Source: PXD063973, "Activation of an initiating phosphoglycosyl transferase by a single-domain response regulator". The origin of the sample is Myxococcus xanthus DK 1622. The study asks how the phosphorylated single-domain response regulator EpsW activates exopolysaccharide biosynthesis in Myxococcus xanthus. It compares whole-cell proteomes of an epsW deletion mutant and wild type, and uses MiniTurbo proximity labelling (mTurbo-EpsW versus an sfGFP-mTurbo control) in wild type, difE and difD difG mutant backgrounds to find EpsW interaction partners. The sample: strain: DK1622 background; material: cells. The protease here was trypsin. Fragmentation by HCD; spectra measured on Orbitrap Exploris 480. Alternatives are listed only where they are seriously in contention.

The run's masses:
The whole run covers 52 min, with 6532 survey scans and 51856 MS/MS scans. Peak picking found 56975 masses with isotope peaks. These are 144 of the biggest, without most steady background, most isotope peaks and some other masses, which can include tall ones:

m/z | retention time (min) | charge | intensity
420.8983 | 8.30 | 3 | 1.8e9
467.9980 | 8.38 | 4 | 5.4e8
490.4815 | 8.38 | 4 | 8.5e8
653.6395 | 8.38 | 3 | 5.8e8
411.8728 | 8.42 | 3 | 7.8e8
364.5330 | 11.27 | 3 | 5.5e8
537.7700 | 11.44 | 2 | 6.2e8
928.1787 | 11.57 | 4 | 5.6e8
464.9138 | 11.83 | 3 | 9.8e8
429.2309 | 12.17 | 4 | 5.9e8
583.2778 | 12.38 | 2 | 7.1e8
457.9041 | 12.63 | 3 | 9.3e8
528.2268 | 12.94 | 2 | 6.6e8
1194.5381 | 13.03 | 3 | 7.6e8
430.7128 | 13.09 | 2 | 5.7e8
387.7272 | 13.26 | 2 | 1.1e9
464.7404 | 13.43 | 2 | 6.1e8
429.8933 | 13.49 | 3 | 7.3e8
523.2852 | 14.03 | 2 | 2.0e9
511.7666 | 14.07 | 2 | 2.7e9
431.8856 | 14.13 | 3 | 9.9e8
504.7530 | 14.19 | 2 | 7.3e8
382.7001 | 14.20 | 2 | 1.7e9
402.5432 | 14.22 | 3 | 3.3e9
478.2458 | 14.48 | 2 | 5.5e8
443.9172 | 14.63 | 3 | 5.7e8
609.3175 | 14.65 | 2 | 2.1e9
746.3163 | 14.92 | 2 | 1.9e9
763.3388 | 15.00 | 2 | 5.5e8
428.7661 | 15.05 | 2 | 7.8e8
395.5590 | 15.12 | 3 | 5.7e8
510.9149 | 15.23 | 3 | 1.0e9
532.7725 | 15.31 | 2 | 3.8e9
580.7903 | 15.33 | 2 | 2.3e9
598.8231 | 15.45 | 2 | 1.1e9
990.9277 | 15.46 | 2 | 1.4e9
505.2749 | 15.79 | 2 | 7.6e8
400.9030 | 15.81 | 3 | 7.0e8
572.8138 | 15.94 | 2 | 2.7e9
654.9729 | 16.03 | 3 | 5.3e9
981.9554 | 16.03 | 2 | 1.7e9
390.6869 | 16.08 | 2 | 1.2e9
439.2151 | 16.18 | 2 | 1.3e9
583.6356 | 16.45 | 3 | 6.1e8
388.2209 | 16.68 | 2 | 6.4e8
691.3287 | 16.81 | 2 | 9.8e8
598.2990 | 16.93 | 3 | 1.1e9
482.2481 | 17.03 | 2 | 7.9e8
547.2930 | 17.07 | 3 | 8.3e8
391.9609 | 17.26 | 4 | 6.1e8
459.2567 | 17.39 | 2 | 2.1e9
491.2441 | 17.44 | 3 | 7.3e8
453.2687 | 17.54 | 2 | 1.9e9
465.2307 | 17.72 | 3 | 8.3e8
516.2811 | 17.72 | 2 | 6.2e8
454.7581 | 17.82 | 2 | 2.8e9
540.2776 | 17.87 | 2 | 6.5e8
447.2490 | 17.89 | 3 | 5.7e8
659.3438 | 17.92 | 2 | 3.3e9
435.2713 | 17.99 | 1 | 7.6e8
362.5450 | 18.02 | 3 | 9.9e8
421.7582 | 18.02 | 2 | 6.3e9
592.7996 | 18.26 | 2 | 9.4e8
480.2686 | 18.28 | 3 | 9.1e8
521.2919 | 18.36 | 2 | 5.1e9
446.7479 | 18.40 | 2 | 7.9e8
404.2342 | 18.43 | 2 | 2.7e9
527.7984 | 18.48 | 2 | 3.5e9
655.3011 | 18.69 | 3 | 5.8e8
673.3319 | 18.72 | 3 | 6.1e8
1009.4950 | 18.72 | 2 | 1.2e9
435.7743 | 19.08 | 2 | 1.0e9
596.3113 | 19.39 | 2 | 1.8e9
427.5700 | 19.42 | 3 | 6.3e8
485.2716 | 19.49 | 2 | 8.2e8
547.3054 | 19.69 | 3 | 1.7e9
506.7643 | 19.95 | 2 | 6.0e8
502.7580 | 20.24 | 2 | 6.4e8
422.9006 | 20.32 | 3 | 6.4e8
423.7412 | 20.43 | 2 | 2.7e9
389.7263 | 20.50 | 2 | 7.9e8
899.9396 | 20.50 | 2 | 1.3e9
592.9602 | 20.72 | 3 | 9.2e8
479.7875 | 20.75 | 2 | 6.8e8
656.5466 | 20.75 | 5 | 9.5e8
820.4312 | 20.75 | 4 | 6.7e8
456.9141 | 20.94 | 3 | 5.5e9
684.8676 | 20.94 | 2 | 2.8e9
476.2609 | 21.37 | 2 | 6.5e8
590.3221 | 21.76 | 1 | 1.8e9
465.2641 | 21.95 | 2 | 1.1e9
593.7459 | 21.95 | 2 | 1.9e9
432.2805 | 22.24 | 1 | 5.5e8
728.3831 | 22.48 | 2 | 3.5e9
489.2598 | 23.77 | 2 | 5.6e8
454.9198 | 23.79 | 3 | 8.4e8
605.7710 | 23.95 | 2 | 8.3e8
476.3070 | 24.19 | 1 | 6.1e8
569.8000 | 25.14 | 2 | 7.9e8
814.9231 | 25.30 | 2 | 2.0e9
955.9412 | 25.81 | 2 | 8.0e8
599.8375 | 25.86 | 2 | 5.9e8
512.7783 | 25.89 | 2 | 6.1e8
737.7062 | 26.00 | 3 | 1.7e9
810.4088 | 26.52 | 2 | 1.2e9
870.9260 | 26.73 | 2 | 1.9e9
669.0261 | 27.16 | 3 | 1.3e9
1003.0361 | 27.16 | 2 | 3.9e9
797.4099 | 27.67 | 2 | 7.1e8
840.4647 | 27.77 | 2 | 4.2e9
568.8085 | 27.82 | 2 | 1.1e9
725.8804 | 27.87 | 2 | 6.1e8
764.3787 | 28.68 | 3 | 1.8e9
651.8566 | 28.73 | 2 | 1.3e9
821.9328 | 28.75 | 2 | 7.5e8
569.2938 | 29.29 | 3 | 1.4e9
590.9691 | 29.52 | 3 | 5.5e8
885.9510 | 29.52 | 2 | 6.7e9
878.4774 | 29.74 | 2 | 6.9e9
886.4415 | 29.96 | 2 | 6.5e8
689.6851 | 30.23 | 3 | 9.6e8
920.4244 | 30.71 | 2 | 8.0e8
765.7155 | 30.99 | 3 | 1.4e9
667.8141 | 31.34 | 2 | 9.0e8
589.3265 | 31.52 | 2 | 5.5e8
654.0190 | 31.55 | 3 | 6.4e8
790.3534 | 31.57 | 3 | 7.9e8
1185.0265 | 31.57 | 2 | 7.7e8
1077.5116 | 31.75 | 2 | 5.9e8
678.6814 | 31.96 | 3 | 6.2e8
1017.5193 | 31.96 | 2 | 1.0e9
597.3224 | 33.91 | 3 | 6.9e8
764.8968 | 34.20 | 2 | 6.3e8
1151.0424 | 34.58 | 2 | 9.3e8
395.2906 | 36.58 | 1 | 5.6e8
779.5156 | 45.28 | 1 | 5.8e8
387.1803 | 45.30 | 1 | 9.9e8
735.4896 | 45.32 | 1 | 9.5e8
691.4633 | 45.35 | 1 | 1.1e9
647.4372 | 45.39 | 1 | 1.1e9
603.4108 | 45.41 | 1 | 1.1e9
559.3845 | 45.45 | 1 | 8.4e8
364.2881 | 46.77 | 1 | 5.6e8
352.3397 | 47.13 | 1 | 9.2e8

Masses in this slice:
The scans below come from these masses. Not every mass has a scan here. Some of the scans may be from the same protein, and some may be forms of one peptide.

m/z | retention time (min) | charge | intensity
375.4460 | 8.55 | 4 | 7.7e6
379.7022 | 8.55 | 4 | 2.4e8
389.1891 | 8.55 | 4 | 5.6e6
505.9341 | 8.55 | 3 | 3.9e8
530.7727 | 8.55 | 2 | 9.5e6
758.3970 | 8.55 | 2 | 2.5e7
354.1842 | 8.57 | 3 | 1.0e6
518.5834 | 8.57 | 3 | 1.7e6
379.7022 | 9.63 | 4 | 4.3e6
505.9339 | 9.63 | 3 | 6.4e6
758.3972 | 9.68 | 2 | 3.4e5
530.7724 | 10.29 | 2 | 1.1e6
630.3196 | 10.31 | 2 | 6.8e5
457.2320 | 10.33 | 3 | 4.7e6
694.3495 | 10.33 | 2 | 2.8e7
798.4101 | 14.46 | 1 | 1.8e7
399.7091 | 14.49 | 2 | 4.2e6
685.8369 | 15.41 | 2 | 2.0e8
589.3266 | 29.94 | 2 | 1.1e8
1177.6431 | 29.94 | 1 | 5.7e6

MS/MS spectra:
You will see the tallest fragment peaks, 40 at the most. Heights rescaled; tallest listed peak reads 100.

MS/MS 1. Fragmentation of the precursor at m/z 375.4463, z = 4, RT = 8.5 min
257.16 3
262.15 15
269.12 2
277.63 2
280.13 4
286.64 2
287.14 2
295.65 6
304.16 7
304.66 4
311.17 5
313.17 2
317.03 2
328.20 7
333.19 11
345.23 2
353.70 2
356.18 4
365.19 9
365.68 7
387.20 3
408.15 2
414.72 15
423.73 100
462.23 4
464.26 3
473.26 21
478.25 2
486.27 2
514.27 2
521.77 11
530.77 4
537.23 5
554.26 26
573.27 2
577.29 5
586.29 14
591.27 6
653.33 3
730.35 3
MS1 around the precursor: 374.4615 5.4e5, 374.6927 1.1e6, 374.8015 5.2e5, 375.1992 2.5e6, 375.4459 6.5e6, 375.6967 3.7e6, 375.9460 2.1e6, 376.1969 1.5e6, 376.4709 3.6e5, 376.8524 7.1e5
Match: KQAQ(-nh3)DVVREEASR
Match probability: 90%
Source protein: Small ribosomal subunit protein uS2 (rpsB, Q1D1H9)
Explained peaks:
257.16 b2+
262.15 y2+
269.12 b5-NH3++
277.63 b5++
311.17 b3-NH3+
328.20 b3+
333.19 y3+
365.19 y6-H2O++
414.72 y7-H2O++
423.73 y7++
462.23 y4+
464.26 y8-H2O++
473.26 y8++
514.27 VREE internal
521.77 y9-H2O++
530.77 y9++
537.23 b5-NH3+
554.26 b5+
573.27 y5-H2O+
577.29 y10-H2O++
586.29 y10++
591.27 y5+
653.33 b6+
730.35 y6-NH3+

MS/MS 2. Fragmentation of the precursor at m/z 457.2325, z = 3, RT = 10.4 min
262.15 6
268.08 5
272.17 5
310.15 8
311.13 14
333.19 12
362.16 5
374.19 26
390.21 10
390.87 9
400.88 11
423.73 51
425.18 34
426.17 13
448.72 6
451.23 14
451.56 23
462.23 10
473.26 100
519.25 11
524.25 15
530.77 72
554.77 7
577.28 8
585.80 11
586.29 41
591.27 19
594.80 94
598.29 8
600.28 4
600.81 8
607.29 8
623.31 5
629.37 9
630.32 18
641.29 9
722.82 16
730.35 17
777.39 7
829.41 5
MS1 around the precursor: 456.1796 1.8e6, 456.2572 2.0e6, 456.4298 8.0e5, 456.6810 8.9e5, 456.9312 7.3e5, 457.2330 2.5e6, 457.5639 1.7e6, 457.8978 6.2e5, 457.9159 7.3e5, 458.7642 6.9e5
Match: no reliable match

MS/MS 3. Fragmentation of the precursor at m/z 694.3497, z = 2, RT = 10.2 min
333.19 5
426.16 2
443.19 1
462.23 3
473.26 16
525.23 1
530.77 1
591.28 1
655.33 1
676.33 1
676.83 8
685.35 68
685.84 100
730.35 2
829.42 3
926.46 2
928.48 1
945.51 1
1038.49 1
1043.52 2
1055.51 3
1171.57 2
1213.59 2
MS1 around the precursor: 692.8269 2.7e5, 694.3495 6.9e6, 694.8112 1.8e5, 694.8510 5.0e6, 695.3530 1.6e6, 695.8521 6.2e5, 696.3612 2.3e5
Relative to scan 1, this peptide measures about 111.07 Da lighter. The peaks in common include scan 1's y3+, y4+, y5+, y8++ and y9++. Moved by the same mass: that scan's b5+ to 443.19 (b4+ here).
Match: QAQDVVREEASR
Match probability: 99%
Source protein: Small ribosomal subunit protein uS2 (rpsB, Q1D1H9)
Explained peaks:
333.19 y3+
426.16 b4-NH3+
443.19 b4+
462.23 y4+
473.26 y8++
525.23 b5-NH3+
530.77 y9++
591.28 y5+
685.35 prec-H2O++
685.84 prec-NH3++
730.35 y6-NH3+
829.42 y7-NH3+
926.46 b8+
928.48 y8-NH3+
945.51 y8+
1038.49 b9-NH3+
1043.52 y9-NH3+
1055.51 b9+
1171.57 y10-NH3+
1213.59 b11+

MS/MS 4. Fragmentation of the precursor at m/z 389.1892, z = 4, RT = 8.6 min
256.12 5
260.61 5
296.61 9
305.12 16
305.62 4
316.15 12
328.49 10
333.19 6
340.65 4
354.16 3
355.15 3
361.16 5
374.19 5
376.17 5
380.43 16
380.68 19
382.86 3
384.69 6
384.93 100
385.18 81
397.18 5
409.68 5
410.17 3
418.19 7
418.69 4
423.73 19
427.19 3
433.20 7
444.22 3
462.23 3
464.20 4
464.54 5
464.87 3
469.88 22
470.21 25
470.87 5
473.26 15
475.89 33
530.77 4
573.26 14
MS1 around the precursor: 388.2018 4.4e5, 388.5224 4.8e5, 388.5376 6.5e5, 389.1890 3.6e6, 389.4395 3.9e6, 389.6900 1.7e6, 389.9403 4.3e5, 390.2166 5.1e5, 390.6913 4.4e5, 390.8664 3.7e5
Compared with scan 1, the neutral mass is about 54.97 Da heavier. Shared peaks include that scan's y3+, y4+, y7++ and y8++. Moved by the same mass, divided by the ion's charge: scan 1's b5++ to 305.12.
Match: KQAQDVVREEASR plus a calcium ion in place of two protons (+37.947 Da), site not determined
Match probability: 90%
Source protein: Small ribosomal subunit protein uS2 (rpsB, Q1D1H9)
Explained peaks:
296.61 b5-NH3++
305.12 b5++
333.19 y3+
374.19 y6++
384.69 prec-H2O++++
384.93 prec-NH3++++
385.18 prec-NH3++++ 13C
423.73 y7++
433.20 y11+++
444.22 y4-H2O+
462.23 y4+
473.26 y8++
475.89 y12+++
573.26 y5-H2O+

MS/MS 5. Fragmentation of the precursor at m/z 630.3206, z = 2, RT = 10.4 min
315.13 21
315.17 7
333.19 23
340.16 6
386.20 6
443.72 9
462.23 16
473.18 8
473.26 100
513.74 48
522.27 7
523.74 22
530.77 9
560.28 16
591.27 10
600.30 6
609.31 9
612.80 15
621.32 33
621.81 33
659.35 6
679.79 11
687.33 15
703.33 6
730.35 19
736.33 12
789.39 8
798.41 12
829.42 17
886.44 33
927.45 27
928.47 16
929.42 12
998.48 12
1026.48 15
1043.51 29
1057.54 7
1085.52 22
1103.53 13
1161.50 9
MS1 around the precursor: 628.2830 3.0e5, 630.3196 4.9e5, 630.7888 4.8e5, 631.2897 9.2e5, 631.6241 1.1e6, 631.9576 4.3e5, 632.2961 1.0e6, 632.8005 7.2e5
Compared with scan 3, the neutral mass is about 128.06 Da lighter. The two peak together, so the shorter may have broken off the longer in the ion source. The peaks in common include that scan's y3+, y4+, y5+, y8++ and y9++. Moved by the same mass: that scan's b4+ to 315.13 (b3+ here), b8+ to 798.41 (b7+ here), b9+ to 927.45 (b8+ here), b11+ to 1085.52 (b10+ here).
Match: AQDVVREEASR
Match probability: 99%
Source protein: Small ribosomal subunit protein uS2 (rpsB, Q1D1H9)
Explained peaks:
315.13 b3+
333.19 y3+
462.23 y4+
473.26 y8++
522.27 y9-NH3++
530.77 y9++
591.27 y5+
621.32 prec-H2O++
621.81 prec-NH3++
730.35 y6-NH3+
798.41 b7+
829.42 y7-NH3+
927.45 b8+
928.47 y8-NH3+
998.48 b9+
1043.51 y9-NH3+
1085.52 b10+

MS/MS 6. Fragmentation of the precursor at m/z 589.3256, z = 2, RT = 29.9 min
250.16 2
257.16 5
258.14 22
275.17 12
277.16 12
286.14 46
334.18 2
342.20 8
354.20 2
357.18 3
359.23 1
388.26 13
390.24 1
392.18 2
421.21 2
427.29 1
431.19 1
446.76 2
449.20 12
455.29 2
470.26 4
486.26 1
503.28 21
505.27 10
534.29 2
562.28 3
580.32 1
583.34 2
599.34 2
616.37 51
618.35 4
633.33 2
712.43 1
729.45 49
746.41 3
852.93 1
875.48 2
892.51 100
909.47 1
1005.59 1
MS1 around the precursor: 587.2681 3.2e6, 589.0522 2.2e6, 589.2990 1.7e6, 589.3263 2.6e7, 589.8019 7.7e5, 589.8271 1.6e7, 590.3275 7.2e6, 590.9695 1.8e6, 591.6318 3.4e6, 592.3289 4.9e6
Match: N(deam)GIYIIDLQK
Match probability: 98%
Source protein: Small ribosomal subunit protein uS2 (rpsB, Q1D1H9)
Explained peaks:
257.16 y2-H2O+
258.14 a3+
275.17 y2+
277.16 IY internal
286.14 b3+
334.18 GIY internal
342.20 IID internal
357.18 DLQ internal
388.26 y3+
390.24 IYI internal
421.21 a4+
431.19 b4-H2O+
446.76 y7++
449.20 b4+
455.29 IIDL internal
470.26 IDLQ internal
486.26 y4-NH3+
503.28 y4+
505.27 YIID internal
534.29 a5+
562.28 b5+
580.32 prec-H2O++
599.34 y5-NH3+
616.37 y5+
712.43 y6-NH3+
729.45 y6+
875.48 y7-NH3+
892.51 y7+
1005.59 y8+

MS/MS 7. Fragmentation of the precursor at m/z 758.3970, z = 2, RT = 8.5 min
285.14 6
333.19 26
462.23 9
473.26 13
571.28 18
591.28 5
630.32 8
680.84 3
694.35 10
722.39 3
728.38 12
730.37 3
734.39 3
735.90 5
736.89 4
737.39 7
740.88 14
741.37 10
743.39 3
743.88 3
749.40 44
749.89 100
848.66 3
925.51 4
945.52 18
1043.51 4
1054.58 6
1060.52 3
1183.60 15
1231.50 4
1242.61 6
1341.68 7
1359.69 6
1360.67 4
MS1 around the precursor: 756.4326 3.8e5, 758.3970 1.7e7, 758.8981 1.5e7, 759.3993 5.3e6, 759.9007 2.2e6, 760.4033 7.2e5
Compared with scan 1, this peptide measures about 17.02 Da heavier. Shared peaks include scan 1's y3+, y4+, y5+ and y8++. Shifted by that mass: scan 1's b5+ to 571.28.
Match: KQAQDVVREEASR
Match probability: 99%
Source protein: Small ribosomal subunit protein uS2 (rpsB, Q1D1H9)
Explained peaks:
333.19 y3+
462.23 y4+
473.26 y8++
571.28 b5+
591.28 y5+
630.32 y11++
694.35 y12++
749.40 prec-H2O++
749.89 prec-NH3++
925.51 b8+
945.52 y8+
1043.51 y9-NH3+
1054.58 b9+
1060.52 y9+
1183.60 b10+
1242.61 y11-NH3+
1341.68 b12+

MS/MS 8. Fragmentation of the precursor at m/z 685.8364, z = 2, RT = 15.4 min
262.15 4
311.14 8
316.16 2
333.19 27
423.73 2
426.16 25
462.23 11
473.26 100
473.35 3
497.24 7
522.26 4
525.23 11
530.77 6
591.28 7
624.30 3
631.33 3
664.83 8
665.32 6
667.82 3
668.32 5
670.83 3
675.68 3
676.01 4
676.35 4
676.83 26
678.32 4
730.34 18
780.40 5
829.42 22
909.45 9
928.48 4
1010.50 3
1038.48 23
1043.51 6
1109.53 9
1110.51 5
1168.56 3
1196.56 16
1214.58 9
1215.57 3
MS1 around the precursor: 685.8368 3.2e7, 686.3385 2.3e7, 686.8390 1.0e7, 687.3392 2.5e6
Against scan 3, the neutral mass is about 17.03 Da lighter. Shared peaks include scan 3's y3+, y4+, y5+, y8++ and y9++. Moved by the same mass: scan 3's b4+ to 426.16, b8+ to 909.45, b9+ to 1038.48, b11+ to 1196.56.
Match: (pyro)-QAQDVVREEASR
Match probability: 99%
Source protein: Small ribosomal subunit protein uS2 (rpsB, Q1D1H9)
Explained peaks:
262.15 y2+
311.14 b3+
316.16 y3-NH3+
333.19 y3+
423.73 y7++
426.16 b4+
462.23 y4+
473.26 y8++
497.24 a5+
522.26 y9-NH3++
525.23 b5+
530.77 y9++
591.28 y5+
624.30 b6+
676.83 prec-H2O++
730.34 y6-NH3+
780.40 b7+
829.42 y7-NH3+
909.45 b8+
928.48 y8-NH3+
1010.50 a9+
1038.48 b9+
1043.51 y9-NH3+
1109.53 b10+
1168.56 a11+
1196.56 b11+

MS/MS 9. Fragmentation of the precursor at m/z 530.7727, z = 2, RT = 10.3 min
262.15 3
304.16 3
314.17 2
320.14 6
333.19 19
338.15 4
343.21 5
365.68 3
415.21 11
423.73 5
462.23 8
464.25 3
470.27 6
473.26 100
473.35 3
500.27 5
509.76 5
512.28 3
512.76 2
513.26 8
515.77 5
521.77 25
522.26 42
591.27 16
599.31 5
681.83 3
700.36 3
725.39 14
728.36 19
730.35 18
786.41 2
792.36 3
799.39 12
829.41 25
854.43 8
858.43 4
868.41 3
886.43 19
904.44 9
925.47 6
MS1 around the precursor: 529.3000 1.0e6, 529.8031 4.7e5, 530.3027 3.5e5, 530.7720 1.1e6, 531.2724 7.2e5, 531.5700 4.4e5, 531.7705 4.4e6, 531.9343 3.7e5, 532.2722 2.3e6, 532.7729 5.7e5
Against scan 5, the neutral mass is about 199.10 Da lighter. The two peak together, so the shorter may have broken off the longer in the ion source. Recurring here: scan 5's y3+, y4+, y5+ and y8++. Moved by the same mass: that scan's b7+ to 599.31 (b5+ here), b8+ to 728.36 (b6+ here), b9+ to 799.39 (b7+ here), b10+ to 886.43 (b8+ here).
Match: DVVREEASR
Match probability: 99%
Source protein: Small ribosomal subunit protein uS2 (rpsB, Q1D1H9)
Explained peaks:
262.15 y2+
314.17 b3+
333.19 y3+
365.68 y6-NH3++
415.21 y7-NH3++
423.73 y7++
462.23 y4+
464.25 y8-H2O++
470.27 b4+
473.26 y8++
521.77 prec-H2O++
522.26 prec-NH3++
591.27 y5+
599.31 b5+
700.36 a6+
728.36 b6+
730.35 y6-NH3+
799.39 b7+
829.41 y7-NH3+
858.43 a8+
868.41 b8-H2O+
886.43 b8+

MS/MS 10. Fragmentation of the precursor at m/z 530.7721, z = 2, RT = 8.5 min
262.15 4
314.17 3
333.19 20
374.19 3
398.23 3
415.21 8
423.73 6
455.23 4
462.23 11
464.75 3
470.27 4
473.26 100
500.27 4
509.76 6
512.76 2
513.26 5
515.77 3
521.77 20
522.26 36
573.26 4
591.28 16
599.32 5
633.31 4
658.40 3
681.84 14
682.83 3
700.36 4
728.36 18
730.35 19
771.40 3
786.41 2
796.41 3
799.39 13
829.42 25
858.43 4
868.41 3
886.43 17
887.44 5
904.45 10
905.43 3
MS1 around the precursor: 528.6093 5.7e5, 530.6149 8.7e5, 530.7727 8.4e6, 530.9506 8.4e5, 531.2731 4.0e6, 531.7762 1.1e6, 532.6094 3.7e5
The same precursor as scan 9, but 2 min earlier. Shared peaks include that scan's b7+, b8+, y2+, y3+, y4+, y5+, y7++ and y8++.
Match: DVVREEASR
Match probability: 99%
Source protein: Small ribosomal subunit protein uS2 (rpsB, Q1D1H9)
Explained peaks:
262.15 y2+
314.17 b3+
333.19 y3+
374.19 y6++
415.21 y7-NH3++
423.73 y7++
462.23 y4+
470.27 b4+
473.26 y8++
521.77 prec-H2O++
522.26 prec-NH3++
573.26 y5-H2O+
591.28 y5+
599.32 b5+
700.36 a6+
728.36 b6+
730.35 y6-NH3+
771.40 a7+
799.39 b7+
829.42 y7-NH3+
858.43 a8+
868.41 b8-H2O+
886.43 b8+

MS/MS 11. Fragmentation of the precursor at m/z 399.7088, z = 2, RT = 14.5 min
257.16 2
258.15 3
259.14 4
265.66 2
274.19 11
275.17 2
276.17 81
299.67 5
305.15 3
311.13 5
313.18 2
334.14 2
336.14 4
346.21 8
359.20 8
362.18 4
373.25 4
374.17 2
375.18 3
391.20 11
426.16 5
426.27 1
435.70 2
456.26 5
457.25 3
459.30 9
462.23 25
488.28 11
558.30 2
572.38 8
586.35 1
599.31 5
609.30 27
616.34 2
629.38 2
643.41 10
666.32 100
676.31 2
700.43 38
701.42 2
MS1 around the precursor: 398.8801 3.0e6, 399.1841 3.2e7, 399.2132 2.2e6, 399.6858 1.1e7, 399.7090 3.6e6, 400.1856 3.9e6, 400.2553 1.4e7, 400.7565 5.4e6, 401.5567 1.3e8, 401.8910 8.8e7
Match: (pyro)-QAQDVVR
Match probability: 90%
Source protein: Small ribosomal subunit protein uS2 (rpsB, Q1D1H9)
Explained peaks:
257.16 y2-NH3+
274.19 y2+
299.67 y5-H2O++
311.13 b3+
373.25 y3+
391.20 prec-NH3++
426.16 b4+
488.28 y4+
599.31 y5-NH3+
616.34 y5+
Likely also present: MGFADTR (2+), giving y2+ 276.17, b3+ 336.14, y4+ 462.23, y5+ 609.30, y6+ 666.32

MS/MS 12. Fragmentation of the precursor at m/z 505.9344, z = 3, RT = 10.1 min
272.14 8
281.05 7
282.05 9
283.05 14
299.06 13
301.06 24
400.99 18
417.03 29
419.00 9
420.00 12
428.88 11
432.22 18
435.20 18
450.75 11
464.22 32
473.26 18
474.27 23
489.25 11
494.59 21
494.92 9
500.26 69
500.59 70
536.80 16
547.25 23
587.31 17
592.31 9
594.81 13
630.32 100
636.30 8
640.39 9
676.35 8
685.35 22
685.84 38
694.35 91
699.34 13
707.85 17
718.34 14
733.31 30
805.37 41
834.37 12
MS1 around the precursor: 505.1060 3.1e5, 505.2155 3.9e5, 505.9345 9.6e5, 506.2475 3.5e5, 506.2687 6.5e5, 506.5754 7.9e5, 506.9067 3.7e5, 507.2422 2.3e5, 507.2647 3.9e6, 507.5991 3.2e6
The same neutral mass as scan 7, at another charge, but 2 min later. Recurring here: scan 7's y8++, y11++ and y12++.
Match: KQAQDVVREEASR
Match probability: 90%
Source protein: Small ribosomal subunit protein uS2 (rpsB, Q1D1H9)
Explained peaks:
473.26 y8++
500.26 prec-NH3+++
500.59 prec-NH3+++ 13C
592.31 b10++
594.81 y10++
630.32 y11++
685.35 y12-H2O++
685.84 y12-NH3++
694.35 y12++

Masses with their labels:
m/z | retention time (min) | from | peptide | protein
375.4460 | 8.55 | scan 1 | KQAQ(-nh3)DVVREEASR | rpsB
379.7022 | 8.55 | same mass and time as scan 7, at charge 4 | KQAQDVVREEASR | rpsB
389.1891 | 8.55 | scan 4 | KQAQDVVREEASR plus a calcium ion in place of two protons (+37.947 Da), site not determined | rpsB
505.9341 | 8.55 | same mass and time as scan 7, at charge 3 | KQAQDVVREEASR | rpsB
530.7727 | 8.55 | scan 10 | DVVREEASR | rpsB
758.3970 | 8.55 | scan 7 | KQAQDVVREEASR | rpsB
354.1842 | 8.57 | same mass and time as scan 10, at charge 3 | DVVREEASR | rpsB
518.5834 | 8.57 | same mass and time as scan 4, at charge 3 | KQAQDVVREEASR plus a calcium ion in place of two protons (+37.947 Da), site not determined | rpsB
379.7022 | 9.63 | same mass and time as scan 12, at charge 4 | KQAQDVVREEASR | rpsB
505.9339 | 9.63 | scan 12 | KQAQDVVREEASR | rpsB
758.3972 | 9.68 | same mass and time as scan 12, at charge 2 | KQAQDVVREEASR | rpsB
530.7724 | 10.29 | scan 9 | DVVREEASR | rpsB
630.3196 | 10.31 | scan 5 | AQDVVREEASR | rpsB
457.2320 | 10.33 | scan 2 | no label | -
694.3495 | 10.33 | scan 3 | QAQDVVREEASR | rpsB
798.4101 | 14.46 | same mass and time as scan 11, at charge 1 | (pyro)-QAQDVVR | rpsB
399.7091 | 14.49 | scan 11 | (pyro)-QAQDVVR | rpsB
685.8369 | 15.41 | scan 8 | (pyro)-QAQDVVREEASR | rpsB
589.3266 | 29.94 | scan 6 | N(deam)GIYIIDLQK | rpsB
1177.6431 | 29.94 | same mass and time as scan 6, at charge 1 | N(deam)GIYIIDLQK | rpsB

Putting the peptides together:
- Scans 1, 3, 4, 5, 6, 7, 8, 9, 10, 11 and 12: 6 peptides of Small ribosomal subunit protein uS2 (rpsB, Q1D1H9). These scans cover residues 39-48 and 77-89 of its 312 residues.